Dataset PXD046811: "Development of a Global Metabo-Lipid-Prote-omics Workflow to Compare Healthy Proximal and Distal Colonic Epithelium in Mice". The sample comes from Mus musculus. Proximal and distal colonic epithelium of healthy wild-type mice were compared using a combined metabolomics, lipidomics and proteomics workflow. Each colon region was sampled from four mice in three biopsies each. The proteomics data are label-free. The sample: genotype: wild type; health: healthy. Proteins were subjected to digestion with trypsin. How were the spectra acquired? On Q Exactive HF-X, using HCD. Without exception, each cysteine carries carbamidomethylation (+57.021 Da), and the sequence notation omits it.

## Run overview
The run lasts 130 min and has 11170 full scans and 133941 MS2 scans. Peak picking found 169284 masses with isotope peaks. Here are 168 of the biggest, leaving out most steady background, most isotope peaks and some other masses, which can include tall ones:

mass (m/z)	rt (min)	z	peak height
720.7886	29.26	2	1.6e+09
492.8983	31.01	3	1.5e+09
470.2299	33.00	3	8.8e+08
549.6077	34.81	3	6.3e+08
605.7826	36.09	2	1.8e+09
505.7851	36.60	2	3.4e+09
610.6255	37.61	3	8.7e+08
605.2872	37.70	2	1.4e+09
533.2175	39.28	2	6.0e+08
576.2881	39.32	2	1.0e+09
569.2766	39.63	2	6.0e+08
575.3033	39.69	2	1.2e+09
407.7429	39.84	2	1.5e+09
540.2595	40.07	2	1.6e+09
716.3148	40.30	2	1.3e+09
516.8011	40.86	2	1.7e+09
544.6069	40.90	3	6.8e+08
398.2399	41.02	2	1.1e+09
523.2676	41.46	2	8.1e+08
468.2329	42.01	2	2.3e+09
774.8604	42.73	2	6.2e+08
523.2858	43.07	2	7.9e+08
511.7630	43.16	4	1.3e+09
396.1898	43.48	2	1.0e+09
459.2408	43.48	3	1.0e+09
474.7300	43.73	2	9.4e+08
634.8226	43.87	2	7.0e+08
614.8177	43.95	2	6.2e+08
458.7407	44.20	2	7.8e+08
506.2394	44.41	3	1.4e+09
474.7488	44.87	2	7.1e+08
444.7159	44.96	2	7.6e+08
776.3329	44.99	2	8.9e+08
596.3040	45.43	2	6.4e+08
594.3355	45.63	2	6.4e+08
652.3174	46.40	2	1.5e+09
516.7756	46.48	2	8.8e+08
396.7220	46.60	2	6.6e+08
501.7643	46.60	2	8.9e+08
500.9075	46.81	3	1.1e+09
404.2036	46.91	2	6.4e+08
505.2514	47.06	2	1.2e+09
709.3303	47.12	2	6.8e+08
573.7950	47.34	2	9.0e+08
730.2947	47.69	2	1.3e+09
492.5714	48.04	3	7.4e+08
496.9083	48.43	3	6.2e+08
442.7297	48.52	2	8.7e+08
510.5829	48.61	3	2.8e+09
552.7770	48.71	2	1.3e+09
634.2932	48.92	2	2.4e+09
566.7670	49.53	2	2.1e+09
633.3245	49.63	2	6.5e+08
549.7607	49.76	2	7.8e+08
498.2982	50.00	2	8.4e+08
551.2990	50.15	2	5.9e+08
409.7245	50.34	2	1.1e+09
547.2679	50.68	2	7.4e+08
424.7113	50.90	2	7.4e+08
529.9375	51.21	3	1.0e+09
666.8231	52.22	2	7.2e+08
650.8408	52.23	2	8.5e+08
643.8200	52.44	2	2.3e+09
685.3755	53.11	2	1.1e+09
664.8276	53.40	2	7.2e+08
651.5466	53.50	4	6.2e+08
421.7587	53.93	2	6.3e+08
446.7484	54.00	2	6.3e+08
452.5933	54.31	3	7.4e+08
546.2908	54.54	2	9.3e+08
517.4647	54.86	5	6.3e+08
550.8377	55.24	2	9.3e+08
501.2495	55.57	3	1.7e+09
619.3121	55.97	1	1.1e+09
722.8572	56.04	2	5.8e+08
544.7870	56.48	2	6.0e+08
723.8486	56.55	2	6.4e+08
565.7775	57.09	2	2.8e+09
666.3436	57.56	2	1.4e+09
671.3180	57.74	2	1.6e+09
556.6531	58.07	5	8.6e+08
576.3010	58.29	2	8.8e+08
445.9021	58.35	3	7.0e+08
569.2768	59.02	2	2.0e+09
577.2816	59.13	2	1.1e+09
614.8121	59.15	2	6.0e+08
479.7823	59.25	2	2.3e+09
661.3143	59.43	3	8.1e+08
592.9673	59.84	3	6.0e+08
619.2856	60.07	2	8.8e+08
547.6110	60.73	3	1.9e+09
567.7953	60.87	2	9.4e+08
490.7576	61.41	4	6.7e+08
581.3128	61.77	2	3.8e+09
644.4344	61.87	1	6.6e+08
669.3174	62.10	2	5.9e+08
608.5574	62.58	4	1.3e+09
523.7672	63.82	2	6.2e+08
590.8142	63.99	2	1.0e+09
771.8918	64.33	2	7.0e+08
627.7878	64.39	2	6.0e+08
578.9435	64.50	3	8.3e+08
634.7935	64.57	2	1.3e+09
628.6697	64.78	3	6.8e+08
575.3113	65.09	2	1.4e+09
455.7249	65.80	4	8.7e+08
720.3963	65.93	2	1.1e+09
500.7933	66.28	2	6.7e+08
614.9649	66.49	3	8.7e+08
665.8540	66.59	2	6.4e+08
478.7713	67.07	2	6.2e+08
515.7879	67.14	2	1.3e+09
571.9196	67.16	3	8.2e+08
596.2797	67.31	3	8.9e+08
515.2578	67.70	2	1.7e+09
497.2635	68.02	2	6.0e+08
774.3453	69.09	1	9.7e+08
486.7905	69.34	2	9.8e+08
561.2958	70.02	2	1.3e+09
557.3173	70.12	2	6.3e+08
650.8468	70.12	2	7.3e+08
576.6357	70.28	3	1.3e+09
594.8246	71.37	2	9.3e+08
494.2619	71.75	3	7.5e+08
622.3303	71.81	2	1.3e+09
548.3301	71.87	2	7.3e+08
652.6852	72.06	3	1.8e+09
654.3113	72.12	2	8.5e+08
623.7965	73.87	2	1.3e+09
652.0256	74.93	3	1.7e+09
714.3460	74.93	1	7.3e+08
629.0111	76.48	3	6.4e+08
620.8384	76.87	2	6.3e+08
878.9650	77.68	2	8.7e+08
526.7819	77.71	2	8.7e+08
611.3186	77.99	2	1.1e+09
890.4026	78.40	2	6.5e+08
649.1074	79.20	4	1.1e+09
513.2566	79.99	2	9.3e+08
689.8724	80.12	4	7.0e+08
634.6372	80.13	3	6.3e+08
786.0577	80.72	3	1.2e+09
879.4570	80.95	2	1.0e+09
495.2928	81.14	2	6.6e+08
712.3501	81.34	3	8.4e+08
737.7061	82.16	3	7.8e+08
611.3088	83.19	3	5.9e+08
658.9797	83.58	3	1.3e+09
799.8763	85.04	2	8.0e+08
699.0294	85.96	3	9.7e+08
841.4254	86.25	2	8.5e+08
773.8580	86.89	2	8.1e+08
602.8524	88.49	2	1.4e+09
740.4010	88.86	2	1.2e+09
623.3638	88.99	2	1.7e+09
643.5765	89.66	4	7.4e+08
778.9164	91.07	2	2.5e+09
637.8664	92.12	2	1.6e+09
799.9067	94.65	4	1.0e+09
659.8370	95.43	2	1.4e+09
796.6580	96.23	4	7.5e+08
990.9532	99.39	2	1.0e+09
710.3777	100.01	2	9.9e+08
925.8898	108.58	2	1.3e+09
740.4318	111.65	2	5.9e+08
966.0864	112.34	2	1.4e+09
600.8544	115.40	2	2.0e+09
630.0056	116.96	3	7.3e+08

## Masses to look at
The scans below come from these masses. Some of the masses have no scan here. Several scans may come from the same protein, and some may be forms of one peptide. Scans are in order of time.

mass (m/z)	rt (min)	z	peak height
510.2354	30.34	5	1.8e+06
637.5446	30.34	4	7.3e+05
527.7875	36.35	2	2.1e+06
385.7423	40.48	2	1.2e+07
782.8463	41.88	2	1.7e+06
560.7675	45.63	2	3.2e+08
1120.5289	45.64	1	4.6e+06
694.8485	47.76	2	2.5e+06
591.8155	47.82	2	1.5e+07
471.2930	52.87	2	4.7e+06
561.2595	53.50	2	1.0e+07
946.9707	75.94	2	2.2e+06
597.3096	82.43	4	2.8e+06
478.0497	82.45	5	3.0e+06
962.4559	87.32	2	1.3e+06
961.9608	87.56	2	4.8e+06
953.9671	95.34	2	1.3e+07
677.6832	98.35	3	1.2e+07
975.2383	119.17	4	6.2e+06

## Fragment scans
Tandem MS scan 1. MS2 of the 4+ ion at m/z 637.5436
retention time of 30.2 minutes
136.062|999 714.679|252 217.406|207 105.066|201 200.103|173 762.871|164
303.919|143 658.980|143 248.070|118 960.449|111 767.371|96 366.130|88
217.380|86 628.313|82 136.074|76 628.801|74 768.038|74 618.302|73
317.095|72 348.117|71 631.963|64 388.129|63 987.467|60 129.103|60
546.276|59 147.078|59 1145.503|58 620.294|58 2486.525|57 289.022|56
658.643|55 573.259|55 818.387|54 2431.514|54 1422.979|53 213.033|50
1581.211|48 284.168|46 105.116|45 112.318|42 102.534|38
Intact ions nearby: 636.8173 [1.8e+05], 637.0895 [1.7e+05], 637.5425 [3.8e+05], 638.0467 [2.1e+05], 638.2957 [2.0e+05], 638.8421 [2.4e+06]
Matched peaks: 129.103 is y1-H2O, 136.074 is imm(Y), 248.070 is b2, 284.168 is y2, 317.095 is b3-H2O, 388.129 is b4-H2O, 573.259 is y10^2+, 618.302 is int. PAPSHQ, 628.801 is y11-NH3^2+, 658.643 is y18^3+, 714.679 is y20^3+, 762.871 is y14^2+, 767.371 is y22^3+, 818.387 is y15-NH3^2+, 987.467 is y18^2+, 1145.503 is y10
Peptide call: SCSAPAPSHQPPGKPCSGPAYEHK
Confidence: probable

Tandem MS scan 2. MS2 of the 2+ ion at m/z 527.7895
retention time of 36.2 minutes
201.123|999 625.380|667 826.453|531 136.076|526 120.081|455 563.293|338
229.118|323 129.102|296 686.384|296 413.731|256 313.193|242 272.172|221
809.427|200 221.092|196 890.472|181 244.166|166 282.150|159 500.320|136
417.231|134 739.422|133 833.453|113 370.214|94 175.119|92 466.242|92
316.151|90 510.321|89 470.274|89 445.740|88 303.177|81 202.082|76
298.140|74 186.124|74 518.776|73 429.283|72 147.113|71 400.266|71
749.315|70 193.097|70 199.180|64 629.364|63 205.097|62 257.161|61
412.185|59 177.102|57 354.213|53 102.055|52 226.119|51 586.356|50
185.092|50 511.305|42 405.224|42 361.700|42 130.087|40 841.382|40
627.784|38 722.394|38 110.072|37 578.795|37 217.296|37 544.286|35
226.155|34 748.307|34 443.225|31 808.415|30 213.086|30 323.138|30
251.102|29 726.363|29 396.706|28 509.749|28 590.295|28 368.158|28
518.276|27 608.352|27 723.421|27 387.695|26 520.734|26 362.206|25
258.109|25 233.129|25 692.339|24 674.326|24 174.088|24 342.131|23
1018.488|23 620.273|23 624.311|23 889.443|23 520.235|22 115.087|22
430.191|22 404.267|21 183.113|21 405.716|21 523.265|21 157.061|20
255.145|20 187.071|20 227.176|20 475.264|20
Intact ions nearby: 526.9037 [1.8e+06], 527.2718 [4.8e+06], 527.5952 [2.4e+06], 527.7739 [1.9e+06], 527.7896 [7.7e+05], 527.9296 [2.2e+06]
Matched peaks: 174.088 is int. SN-CO, 175.119 is y1, 201.123 is a2, 202.082 is int. SN, 226.119 is int. PQ, 226.155 is int. KP, 229.118 is b2, 255.145 is y2-NH3, 257.161 is int. QK, 272.172 is y2, 298.140 is b3-H2O, 313.193 is y5^2+, 316.151 is b3, 354.213 is int. PQK, 361.700 is y6-NH3^2+, 370.214 is y6^2+, 400.266 is y3, 412.185 is b4-H2O, 413.731 is y7^2+, 430.191 is b4, 470.274 is y8^2+, 518.776 is precursor-H2O^2+, 608.352 is y5-NH3, 625.380 is y5, 722.394 is y6-NH3, 739.422 is y6, 809.427 is y7-NH3, 826.453 is y7
Peptide call: DISNPQKPR
Confidence: confident

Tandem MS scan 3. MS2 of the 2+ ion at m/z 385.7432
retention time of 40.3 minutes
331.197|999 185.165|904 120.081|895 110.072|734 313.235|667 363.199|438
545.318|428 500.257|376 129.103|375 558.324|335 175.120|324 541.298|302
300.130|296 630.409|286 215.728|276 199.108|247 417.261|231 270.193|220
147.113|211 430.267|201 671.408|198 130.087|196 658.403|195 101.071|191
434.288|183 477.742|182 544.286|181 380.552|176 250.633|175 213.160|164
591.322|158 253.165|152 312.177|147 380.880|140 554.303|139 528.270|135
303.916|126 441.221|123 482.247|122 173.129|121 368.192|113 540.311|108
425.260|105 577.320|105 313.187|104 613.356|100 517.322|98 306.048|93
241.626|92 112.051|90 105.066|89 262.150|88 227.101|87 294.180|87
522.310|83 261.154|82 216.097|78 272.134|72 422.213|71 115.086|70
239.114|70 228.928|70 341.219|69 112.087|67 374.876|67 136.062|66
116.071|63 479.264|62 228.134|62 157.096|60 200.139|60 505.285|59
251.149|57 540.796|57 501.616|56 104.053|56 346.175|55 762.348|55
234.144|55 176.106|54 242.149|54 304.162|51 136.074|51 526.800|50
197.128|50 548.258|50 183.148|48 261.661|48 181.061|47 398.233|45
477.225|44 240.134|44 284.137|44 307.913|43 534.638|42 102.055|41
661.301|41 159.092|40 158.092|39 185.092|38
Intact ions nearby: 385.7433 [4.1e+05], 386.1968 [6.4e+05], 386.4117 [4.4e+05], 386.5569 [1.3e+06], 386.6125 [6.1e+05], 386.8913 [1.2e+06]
Matched peaks: 101.071 is imm(Q), 129.103 is y1-H2O, 130.087 is y1-NH3, 147.113 is y1, 185.165 is a2, 213.160 is b2, 234.144 is y2, 313.187 is y3-H2O, 331.197 is y3, 341.219 is b3, 430.267 is y4, 540.311 is y5-H2O, 541.298 is y5-NH3, 558.324 is y5, 671.408 is y6
Peptide call: VIQVPSK
Confidence: confident
Probably mixed in: RIFQIHTSR, 3+, precursor 386.56. Ions: 175.120 is y1, 262.150 is y2, 270.193 is b2, 363.199 is y3, 417.261 is b3, 500.257 is y4, 545.318 is b4, 658.403 is b5

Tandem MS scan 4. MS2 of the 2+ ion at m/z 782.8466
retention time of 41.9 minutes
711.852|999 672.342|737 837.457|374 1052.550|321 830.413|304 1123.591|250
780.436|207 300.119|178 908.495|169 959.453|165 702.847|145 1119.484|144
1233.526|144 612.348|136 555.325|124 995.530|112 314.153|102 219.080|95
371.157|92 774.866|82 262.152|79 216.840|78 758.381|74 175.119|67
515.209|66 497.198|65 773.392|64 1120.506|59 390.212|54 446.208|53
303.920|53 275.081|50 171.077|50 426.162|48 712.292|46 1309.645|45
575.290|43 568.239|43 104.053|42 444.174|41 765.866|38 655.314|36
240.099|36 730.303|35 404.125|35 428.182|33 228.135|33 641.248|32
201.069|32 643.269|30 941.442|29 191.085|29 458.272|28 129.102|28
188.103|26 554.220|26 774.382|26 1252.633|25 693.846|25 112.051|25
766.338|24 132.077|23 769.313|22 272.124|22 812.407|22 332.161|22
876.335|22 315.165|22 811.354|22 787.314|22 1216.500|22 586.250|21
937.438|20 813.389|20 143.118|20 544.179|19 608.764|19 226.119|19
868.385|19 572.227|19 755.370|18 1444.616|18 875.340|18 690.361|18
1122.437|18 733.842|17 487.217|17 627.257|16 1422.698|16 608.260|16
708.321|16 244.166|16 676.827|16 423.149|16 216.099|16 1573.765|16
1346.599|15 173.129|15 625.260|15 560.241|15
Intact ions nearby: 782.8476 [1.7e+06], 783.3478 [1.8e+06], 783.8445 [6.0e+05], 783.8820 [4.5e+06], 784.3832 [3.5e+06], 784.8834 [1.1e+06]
Matched peaks: 104.053 is imm(M), 175.119 is y1, 191.085 is a2, 201.069 is b2-H2O, 219.080 is b2, 262.152 is y2, 314.153 is b3-H2O, 315.165 is int. SIN, 332.161 is b3, 390.212 is y3, 404.125 is int. NCE, 446.208 is b4, 560.241 is y10^2+, 575.290 is y5, 608.260 is y11-H2O^2+, 608.764 is y11-H2O^2+ M+1, 655.314 is y6-NH3, 672.342 is y6, 708.321 is y13-H2O^2+, 773.392 is y7, 812.407 is y8-H2O, 813.389 is y8-NH3, 830.413 is y8, 875.340 is b8-H2O, 876.335 is b8-NH3, 941.442 is y9-H2O, 959.453 is y9, 1119.484 is y10, 1216.500 is y11-NH3, 1233.526 is y11, 1346.599 is y12
Peptide call: MSINCEGTPGQQSR
Confidence: confident

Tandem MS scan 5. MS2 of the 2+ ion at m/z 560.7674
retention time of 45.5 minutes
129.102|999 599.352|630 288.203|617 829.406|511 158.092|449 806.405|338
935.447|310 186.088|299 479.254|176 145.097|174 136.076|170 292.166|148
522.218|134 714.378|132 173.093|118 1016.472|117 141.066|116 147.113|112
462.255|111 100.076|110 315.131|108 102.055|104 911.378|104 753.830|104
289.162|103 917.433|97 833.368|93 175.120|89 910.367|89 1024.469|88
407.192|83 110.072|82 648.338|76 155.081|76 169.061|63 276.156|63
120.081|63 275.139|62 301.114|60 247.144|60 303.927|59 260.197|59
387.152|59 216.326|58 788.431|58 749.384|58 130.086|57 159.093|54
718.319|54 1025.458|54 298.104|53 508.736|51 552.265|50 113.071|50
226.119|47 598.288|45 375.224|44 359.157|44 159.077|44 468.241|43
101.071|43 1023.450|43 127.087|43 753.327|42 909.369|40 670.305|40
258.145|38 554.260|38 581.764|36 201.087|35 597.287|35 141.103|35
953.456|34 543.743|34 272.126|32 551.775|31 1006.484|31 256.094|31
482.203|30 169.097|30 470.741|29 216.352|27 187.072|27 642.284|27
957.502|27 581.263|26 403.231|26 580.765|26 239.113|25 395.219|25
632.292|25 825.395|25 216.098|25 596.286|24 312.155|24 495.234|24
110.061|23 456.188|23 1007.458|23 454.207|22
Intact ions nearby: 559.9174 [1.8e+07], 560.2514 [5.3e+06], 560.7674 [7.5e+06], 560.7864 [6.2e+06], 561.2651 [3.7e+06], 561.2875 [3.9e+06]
Matched peaks: 102.055 is imm(E), 129.102 is y1-H2O, 130.086 is y1-NH3, 147.113 is y1, 158.092 is a2, 159.093 is imm(W), 169.061 is b2-NH3, 186.088 is b2, 258.145 is y2-H2O, 276.156 is y2, 298.104 is b3-NH3, 315.131 is b3, 359.157 is int. AEGT, 375.224 is y3, 462.255 is y4, 495.234 is y9-NH3^2+, 648.338 is y5, 749.384 is y6, 806.405 is y7, 917.433 is y8-H2O, 935.447 is y8, 1006.484 is y9
Peptide call: NAEGTWSVEK
Confidence: confident
Probably mixed in: YKDDPVDLR, 2+, precursor 560.79. Ions: 175.120 is y1, 288.203 is y2, 292.166 is b2, 403.231 is y3, 407.192 is b3, 522.218 is b4, 599.352 is y5, 714.378 is y6, 829.406 is y7, 833.368 is b7, 957.502 is y8

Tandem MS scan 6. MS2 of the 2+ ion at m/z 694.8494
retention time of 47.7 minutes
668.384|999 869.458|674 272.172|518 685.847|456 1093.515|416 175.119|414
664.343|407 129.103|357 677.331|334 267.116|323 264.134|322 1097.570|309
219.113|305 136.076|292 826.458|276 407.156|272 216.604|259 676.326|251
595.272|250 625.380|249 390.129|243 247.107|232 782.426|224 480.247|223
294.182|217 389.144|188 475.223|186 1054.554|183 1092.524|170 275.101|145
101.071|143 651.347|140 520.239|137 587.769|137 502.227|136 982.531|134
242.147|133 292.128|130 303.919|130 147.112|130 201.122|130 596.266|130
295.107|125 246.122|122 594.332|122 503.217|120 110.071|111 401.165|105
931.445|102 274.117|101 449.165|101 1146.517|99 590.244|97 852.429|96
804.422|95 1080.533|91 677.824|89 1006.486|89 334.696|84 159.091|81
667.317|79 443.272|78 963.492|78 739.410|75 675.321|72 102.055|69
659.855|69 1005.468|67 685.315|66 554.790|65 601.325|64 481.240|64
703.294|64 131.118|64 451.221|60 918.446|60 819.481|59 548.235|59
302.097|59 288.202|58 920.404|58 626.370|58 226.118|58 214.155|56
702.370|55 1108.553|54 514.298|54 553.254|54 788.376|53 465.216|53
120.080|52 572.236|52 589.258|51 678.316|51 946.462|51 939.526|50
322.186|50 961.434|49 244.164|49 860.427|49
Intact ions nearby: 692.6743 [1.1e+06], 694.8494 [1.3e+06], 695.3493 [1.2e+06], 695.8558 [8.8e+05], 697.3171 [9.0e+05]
Matched peaks: 101.071 is a1, 136.076 is imm(Y), 175.119 is y1, 201.122 is int. IS, 226.118 is int. PQ, 264.134 is a2, 272.172 is y2, 274.117 is b2-H2O, 275.101 is b2-NH3, 292.128 is b2, 334.696 is y5^2+, 389.144 is b3-H2O, 390.129 is b3-NH3, 407.156 is b3, 443.272 is y3, 502.227 is b4-H2O, 503.217 is b4-NH3, 520.239 is b4, 589.258 is b5-H2O, 590.244 is b5-NH3, 668.384 is y5, 685.847 is precursor-H2O^2+, 782.426 is y6, 852.429 is y7-NH3, 869.458 is y7, 1080.533 is y9-NH3, 1097.570 is y9
Peptide call: QYDISNPQK[Carbamyl]PR
Confidence: probable

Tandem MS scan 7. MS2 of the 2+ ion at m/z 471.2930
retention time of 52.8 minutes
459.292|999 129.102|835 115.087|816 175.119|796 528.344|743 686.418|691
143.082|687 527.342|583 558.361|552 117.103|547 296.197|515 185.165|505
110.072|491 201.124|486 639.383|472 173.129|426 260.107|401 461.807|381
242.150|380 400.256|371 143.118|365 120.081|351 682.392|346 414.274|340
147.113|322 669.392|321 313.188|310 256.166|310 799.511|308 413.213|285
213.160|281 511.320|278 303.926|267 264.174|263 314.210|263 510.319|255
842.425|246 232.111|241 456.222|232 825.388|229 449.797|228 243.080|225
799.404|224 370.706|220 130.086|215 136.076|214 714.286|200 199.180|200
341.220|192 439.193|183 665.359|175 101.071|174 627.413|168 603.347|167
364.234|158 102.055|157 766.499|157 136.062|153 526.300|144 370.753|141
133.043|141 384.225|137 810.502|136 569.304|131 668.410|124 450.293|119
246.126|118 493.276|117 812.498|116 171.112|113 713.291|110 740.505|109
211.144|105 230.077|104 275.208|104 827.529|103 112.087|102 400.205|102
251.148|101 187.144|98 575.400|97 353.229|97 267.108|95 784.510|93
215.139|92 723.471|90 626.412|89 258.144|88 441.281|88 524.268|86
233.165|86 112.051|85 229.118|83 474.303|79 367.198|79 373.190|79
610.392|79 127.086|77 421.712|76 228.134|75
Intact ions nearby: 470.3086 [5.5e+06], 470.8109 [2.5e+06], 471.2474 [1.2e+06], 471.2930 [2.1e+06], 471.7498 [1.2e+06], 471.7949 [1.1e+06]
Matched peaks: 101.071 is imm(Q), 115.087 is a1, 129.102 is y1-H2O, 130.086 is y1-NH3, 143.082 is b1, 147.113 is y1, 256.166 is b2, 275.208 is y2, 313.188 is int. PSK, 341.220 is int. IQV, 367.198 is b3-NH3, 384.225 is b3, 400.256 is y7^2+, 441.281 is y4-H2O, 459.292 is y4, 558.361 is y5, 668.410 is y6-H2O, 669.392 is y6-NH3, 686.418 is y6, 799.511 is y7
Peptide call: [Carbamyl]-VIQVPSKK
Confidence: probable

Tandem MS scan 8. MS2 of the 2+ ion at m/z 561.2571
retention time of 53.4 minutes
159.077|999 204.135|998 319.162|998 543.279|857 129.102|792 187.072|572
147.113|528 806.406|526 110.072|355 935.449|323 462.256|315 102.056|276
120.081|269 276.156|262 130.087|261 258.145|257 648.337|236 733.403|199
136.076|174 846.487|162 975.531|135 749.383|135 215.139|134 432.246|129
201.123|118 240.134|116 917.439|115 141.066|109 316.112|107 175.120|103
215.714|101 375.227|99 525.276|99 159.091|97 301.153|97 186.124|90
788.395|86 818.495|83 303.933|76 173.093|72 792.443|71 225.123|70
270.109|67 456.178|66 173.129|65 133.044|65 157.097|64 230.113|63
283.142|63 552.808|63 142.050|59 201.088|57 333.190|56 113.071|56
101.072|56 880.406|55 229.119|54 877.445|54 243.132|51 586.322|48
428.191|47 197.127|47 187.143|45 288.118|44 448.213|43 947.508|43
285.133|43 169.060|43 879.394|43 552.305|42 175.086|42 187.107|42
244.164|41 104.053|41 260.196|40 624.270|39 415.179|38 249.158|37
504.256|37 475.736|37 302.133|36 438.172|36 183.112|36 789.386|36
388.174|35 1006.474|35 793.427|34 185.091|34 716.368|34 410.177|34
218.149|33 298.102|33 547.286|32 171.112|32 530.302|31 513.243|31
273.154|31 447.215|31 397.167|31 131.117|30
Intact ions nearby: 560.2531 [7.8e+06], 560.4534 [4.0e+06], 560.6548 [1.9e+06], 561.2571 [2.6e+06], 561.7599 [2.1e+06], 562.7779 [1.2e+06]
Relative to scan 5, this peptide measures about 0.98 Da heavier. Recurring here: scan 5's y1, y2, y3, y4, y5, y6, y7 and y8. Moved by the same mass: scan 5's b2 to 187.072, b3 to 316.112.
Matched peaks: 102.056 is imm(E), 129.102 is y1-H2O, 130.087 is y1-NH3, 147.113 is y1, 159.077 is a2, 159.091 is imm(W), 169.060 is b2-H2O, 187.072 is b2, 258.145 is y2-H2O, 276.156 is y2, 288.118 is a3, 298.102 is b3-H2O, 316.112 is b3, 375.227 is y3, 456.178 is b5-H2O, 462.256 is y4, 648.337 is y5, 749.383 is y6, 788.395 is y7-H2O, 789.386 is y7-NH3, 806.406 is y7, 917.439 is y8-H2O, 935.449 is y8
Peptide call: N[Deamidated]AEGTWSVEK
Confidence: confident

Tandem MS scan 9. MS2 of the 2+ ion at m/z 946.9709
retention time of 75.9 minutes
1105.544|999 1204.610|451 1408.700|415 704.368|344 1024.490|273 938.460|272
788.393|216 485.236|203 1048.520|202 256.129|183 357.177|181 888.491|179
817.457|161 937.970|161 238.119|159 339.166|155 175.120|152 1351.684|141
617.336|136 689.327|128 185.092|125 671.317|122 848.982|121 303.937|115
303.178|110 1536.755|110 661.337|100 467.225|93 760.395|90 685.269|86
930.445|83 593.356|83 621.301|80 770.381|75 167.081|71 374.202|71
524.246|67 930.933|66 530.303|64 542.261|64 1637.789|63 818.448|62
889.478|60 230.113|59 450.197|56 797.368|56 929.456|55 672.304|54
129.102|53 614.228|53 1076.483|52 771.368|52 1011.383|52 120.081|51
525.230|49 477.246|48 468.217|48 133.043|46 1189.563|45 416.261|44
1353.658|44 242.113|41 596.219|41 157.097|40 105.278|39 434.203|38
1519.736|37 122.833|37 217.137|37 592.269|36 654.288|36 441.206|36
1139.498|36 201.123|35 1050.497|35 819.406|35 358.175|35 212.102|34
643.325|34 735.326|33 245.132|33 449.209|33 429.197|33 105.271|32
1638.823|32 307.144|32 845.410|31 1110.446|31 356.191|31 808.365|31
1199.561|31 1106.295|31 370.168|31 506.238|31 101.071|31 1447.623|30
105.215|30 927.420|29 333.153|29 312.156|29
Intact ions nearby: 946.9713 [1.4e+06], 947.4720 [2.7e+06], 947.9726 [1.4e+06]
Matched peaks: 101.071 is imm(Q), 120.081 is imm(F), 133.043 is imm(C(cam)), 157.097 is a2, 167.081 is b2-H2O, 175.120 is y1, 185.092 is b2, 201.123 is int. LS, 212.102 is int. TQ-H2O, 230.113 is int. TQ, 238.119 is b3-H2O, 256.129 is b3, 303.178 is y2, 333.153 is int. QGF, 339.166 is b4-H2O, 356.191 is int. NIQ, 357.177 is b4, 358.175 is int. ATQG, 416.261 is y3, 434.203 is int. TQGF, 467.225 is b5-H2O, 485.236 is b5, 524.246 is b6-H2O, 525.230 is b6-NH3, 530.303 is y4, 542.261 is b6, 617.336 is y5, 671.317 is b7-H2O, 672.304 is b7-NH3, 689.327 is b7, 704.368 is y6, 760.395 is a8, 770.381 is b8-H2O, 771.368 is b8-NH3, 788.393 is b8, 817.457 is y7, 819.406 is y15^2+, 845.410 is b9, 888.491 is y8, 937.970 is precursor-H2O^2+, 938.460 is precursor-NH3^2+, 1048.520 is y9, 1076.483 is b11, 1105.544 is y10, 1189.563 is b12, 1204.610 is y11, 1351.684 is y12, 1408.700 is y13, 1519.736 is y14-NH3, 1536.755 is y14, 1637.789 is y15
Peptide call: PSATQGFVGCALSSNIQR
Confidence: confident

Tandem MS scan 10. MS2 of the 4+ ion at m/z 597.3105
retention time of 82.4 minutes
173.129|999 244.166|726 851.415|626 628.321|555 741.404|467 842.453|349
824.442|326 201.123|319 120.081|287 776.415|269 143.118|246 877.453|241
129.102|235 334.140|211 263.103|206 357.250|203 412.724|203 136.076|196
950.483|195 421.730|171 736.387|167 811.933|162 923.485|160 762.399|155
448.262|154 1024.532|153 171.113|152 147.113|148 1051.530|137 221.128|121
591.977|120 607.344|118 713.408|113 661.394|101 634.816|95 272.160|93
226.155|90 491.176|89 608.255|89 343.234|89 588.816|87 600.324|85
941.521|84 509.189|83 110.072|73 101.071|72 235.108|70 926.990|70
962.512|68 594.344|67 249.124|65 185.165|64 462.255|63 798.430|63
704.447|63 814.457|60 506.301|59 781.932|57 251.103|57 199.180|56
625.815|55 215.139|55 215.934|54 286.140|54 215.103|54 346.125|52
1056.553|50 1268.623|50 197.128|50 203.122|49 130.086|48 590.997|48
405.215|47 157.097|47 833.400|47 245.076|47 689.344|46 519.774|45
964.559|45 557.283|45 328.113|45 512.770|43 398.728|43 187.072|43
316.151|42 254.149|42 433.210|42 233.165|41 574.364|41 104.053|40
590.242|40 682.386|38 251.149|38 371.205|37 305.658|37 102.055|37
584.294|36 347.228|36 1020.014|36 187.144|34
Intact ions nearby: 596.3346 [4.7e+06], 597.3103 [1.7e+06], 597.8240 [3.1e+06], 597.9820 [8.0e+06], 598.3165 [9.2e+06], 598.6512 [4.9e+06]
Matched peaks: 101.071 is imm(Q), 104.053 is imm(M), 110.072 is imm(H), 120.081 is imm(F), 129.102 is y1-H2O, 130.086 is y1-NH3, 147.113 is y1, 173.129 is a2, 201.123 is b2, 286.140 is int. DAV, 334.140 is int. FDA, 357.250 is y3, 433.210 is int. VFDA, 682.386 is y12^2+, 704.447 is y6, 762.399 is y13^2+, 811.933 is y14^2+, 877.453 is y15^2+, 926.990 is y16^2+, 962.512 is y17^2+, 1020.014 is y18^2+
Peptide call: TVFDAVMVCSGHHIQPHLPLK
Confidence: probable
Next best: TVFDAVMVCSGHHIQPHLLPK, unlikely
Probably mixed in: GITFDSGGISIK, 2+, precursor 597.82. Ions: 171.113 is b2, 272.160 is b3, 347.228 is y3, 776.415 is y8, 923.485 is y9, 1024.532 is y10

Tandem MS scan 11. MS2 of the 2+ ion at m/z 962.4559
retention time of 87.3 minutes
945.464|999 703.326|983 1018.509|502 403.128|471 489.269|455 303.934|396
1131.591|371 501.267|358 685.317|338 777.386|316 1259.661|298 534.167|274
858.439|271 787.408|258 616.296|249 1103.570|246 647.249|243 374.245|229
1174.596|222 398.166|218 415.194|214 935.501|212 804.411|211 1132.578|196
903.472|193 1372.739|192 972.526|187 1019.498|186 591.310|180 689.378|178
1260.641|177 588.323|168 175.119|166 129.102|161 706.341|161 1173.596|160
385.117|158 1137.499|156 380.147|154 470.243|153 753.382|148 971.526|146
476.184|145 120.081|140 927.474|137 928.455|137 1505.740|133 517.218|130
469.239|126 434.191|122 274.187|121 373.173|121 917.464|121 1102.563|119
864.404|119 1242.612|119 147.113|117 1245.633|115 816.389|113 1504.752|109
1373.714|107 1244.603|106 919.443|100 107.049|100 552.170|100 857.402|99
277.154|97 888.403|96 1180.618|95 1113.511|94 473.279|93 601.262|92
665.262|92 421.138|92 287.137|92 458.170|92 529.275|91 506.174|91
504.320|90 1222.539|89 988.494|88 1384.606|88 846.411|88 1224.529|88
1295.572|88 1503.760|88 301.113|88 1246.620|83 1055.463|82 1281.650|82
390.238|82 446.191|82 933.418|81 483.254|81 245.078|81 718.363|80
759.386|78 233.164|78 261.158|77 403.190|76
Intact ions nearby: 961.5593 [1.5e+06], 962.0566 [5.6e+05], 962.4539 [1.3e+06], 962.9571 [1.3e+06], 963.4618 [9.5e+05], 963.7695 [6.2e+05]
Matched peaks: 129.102 is y1-H2O, 147.113 is y1, 373.173 is int. TVN[Deamidated]G, 374.245 is y4, 403.128 is b4-H2O, 421.138 is b4, 489.269 is y5, 534.167 is b5-H2O, 552.170 is b5, 601.262 is b6-CH4SO, 647.249 is b6-H2O, 665.262 is b6, 689.378 is y7, 804.411 is y8, 888.403 is b8-H2O, 903.472 is y9, 1018.509 is y10, 1131.591 is y11, 1242.612 is y12-NH3, 1259.661 is y12, 1372.739 is y13, 1503.760 is y14, 1504.752 is y14 M+1
Peptide call: EGSM[Oxidation]MLQIDVDTVN[Deamidated]GGLK
Confidence: confident

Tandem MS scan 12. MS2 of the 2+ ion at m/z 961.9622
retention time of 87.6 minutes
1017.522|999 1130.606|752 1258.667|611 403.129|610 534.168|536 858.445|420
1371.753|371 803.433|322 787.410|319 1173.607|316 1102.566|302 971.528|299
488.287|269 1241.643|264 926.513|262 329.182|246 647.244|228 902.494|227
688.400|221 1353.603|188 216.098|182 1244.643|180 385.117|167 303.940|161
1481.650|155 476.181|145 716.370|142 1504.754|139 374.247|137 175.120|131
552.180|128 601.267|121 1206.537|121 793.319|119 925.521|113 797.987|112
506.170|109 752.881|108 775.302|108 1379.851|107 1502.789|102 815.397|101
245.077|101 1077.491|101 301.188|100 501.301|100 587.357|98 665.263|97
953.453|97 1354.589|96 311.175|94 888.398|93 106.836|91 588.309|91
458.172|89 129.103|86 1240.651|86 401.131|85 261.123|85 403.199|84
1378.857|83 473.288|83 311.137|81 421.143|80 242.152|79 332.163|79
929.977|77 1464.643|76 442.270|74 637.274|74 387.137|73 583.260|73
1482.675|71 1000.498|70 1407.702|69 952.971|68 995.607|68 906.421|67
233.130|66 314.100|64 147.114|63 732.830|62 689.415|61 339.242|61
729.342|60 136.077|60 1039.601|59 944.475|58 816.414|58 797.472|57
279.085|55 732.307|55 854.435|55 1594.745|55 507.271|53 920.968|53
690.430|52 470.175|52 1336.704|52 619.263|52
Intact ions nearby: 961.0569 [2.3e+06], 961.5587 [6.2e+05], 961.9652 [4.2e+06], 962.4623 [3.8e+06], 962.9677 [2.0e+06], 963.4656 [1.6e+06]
Against scan 11, this peptide measures about 0.99 Da lighter. Shared peaks include that scan's b4, b5, b6 and y1. Moved by the same mass: that scan's y5 to 488.287, y7 to 688.400, y8 to 803.433, y9 to 902.494, y10 to 1017.522.
Matched peaks: 129.103 is y1-H2O, 147.114 is y1, 242.152 is int. LQ, 279.085 is int. M[Oxidation]M, 403.129 is b4-H2O, 421.143 is b4, 488.287 is y5, 534.168 is b5-H2O, 552.180 is b5, 587.357 is y6, 601.267 is b6-CH4SO, 637.274 is a6, 647.244 is b6-H2O, 665.263 is b6, 688.400 is y7, 775.302 is b7-H2O, 793.319 is b7, 803.433 is y8, 816.414 is y15-H2O^2+, 888.398 is b8-H2O, 902.494 is y9, 906.421 is b8, 952.971 is precursor-H2O^2+, 953.453 is precursor-NH3^2+, 1000.498 is y10-NH3, 1017.522 is y10, 1130.606 is y11, 1240.651 is y12-H2O, 1241.643 is y12-NH3, 1258.667 is y12, 1371.753 is y13, 1502.789 is y14
Peptide call: EGSM[Oxidation]MLQIDVDTVNGGLK
Confidence: confident

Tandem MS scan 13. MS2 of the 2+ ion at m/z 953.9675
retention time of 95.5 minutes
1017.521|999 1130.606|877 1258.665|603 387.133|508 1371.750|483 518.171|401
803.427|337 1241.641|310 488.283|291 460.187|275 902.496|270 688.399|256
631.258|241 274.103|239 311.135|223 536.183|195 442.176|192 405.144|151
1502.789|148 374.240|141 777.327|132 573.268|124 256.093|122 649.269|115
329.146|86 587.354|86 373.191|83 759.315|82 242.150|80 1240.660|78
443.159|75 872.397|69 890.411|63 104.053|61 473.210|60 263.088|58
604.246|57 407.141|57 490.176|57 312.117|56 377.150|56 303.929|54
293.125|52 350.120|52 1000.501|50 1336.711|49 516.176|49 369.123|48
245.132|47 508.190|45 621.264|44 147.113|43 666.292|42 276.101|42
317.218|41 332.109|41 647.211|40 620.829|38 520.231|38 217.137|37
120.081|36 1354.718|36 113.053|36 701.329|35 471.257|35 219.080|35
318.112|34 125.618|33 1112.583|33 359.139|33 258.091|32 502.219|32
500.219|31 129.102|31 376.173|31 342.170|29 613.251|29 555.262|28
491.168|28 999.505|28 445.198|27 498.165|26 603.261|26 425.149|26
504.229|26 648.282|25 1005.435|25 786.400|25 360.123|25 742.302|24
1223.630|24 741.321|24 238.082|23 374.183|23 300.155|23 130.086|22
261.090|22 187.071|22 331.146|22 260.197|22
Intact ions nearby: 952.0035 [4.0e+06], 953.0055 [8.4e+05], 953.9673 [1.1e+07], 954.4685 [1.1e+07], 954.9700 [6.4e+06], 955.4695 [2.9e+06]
Compared with scan 12, the neutral mass is about 15.99 Da lighter. Shared peaks include that scan's y7, y8, y9, y10, y11, y12, y13 and y14. Moved by the same mass: that scan's b4 to 405.144, b5 to 536.183, b6 to 649.269, b7 to 777.327, b8 to 890.411.
Matched peaks: 104.053 is imm(M), 129.102 is y1-H2O, 130.086 is y1-NH3, 147.113 is y1, 187.071 is b2, 217.137 is int. ML-CO, 219.080 is int. SM, 242.150 is int. LQ, 245.132 is int. ML, 256.093 is b3-H2O, 258.091 is int. GSM-H2O, 260.197 is y2, 263.088 is int. MM, 274.103 is b3, 276.101 is int. GSM, 317.218 is y3, 332.109 is int. SMM-H2O, 350.120 is int. SMM, 373.191 is int. MLQ, 374.240 is y4, 376.173 is int. MML, 377.150 is a4, 387.133 is b4-H2O, 405.144 is b4, 407.141 is int. GSMM, 471.257 is y5-NH3, 488.283 is y5, 504.229 is int. MMLQ, 508.190 is a5, 518.171 is b5-H2O, 536.183 is b5, 587.354 is y6, 620.829 is y12-H2O^2+, 631.258 is b6-H2O, 649.269 is b6, 688.399 is y7, 759.315 is b7-H2O, 777.327 is b7, 786.400 is y8-NH3, 803.427 is y8, 872.397 is b8-H2O, 890.411 is b8, 902.496 is y9, 999.505 is y10-H2O, 1000.501 is y10-NH3, 1005.435 is b9, 1017.521 is y10, 1130.606 is y11, 1240.660 is y12-H2O, 1241.641 is y12-NH3, 1258.665 is y12, 1354.718 is y13-NH3, 1371.750 is y13, 1502.789 is y14
Peptide call: EGSMMLQIDVDTVNGGLK
Confidence: confident

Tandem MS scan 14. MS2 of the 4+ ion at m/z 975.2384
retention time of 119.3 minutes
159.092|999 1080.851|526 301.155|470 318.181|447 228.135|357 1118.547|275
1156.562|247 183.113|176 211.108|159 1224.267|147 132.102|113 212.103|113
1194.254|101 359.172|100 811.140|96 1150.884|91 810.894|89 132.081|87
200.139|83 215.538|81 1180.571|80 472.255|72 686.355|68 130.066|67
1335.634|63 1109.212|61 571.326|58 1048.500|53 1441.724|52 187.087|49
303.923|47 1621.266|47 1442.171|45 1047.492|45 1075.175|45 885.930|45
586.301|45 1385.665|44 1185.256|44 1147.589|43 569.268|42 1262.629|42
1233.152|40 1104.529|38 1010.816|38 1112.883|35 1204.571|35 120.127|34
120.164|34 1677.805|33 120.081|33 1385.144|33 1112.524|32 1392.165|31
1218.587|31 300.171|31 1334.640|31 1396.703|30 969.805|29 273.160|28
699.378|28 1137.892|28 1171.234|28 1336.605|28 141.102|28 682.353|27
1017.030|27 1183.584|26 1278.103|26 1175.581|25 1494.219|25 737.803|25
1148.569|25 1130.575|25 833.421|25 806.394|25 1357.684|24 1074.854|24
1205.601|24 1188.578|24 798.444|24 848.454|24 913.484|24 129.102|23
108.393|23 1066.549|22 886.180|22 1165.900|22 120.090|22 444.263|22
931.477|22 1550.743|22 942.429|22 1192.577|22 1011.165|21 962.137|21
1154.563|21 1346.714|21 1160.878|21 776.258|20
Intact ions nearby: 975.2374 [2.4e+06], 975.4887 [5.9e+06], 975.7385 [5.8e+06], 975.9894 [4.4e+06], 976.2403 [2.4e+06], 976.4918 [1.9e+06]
Matched peaks: 120.081 is imm(F), 132.102 is y1, 159.092 is imm(W), 200.139 is a2, 211.108 is b2-NH3, 212.103 is int. NP, 228.135 is b2, 300.171 is y2-H2O, 318.181 is y2, 359.172 is int. PNF, 472.255 is int. PNFL, 569.268 is b5-NH3, 571.326 is int. PNFLV, 586.301 is b5, 682.353 is b6-NH3, 686.355 is int. PNFLVD, 699.378 is b6, 798.444 is b7, 913.484 is b8, 1130.575 is b21^2+, 1156.562 is b32^3+, 1194.254 is b33^3+, 1224.267 is y33^3+, 1262.629 is y23^2+, 1346.714 is b24^2+, 1357.684 is b12-NH3, 1550.743 is y28^2+
Peptide call: LNPNFLVDFGKEPLGPALAHELRYPGGDCSSDIWI
Confidence: probable

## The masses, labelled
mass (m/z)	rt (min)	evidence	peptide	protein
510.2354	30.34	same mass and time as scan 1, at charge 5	SCSAPAPSHQPPGKPCSGPAYEHK	Cfp
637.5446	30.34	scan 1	SCSAPAPSHQPPGKPCSGPAYEHK	Cfp
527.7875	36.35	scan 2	DISNPQKPR	Selenbp1 (or a close relative)
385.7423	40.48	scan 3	VIQVPSK	Selenbp1 (or a close relative)
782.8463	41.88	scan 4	MSINCEGTPGQQSR	Cfp
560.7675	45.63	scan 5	NAEGTWSVEK	Selenbp1
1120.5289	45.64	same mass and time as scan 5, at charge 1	NAEGTWSVEK	Selenbp1
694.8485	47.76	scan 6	QYDISNPQK[Carbamyl]PR	Selenbp1 (or a close relative)
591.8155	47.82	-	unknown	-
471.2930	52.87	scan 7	[Carbamyl]-VIQVPSKK	Selenbp1 (or a close relative)
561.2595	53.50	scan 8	N[Deamidated]AEGTWSVEK	Selenbp1
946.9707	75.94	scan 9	PSATQGFVGCALSSNIQR	Selenbp1 (or a close relative)
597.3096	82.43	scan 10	TVFDAVMVCSGHHIQPHLPLK	Fmo2
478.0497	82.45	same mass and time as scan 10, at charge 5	TVFDAVMVCSGHHIQPHLPLK	Fmo2
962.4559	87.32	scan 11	EGSM[Oxidation]MLQIDVDTVN[Deamidated]GGLK	Selenbp1
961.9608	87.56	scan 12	EGSM[Oxidation]MLQIDVDTVNGGLK	Selenbp1
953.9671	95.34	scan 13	EGSMMLQIDVDTVNGGLK	Selenbp1
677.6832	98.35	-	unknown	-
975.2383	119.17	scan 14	LNPNFLVDFGKEPLGPALAHELRYPGGDCSSDIWI	Selenbp1 (or a close relative)

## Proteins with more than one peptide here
- Scans 1 and 4: 2 peptides of Properdin (Cfp, P11680). These scans cover residues 219-242 and 328-341 of its 464 residues.
- Scans 2, 3, 5, 6, 7, 8, 9, 11, 12, 13 and 14: 8 peptides of Methanethiol oxidase (Selenbp1, P17563). These scans cover residues 259-276, 280-297, 334-344 and 420-472 of its 472 residues. 6 of the peptides could also come from a close relative.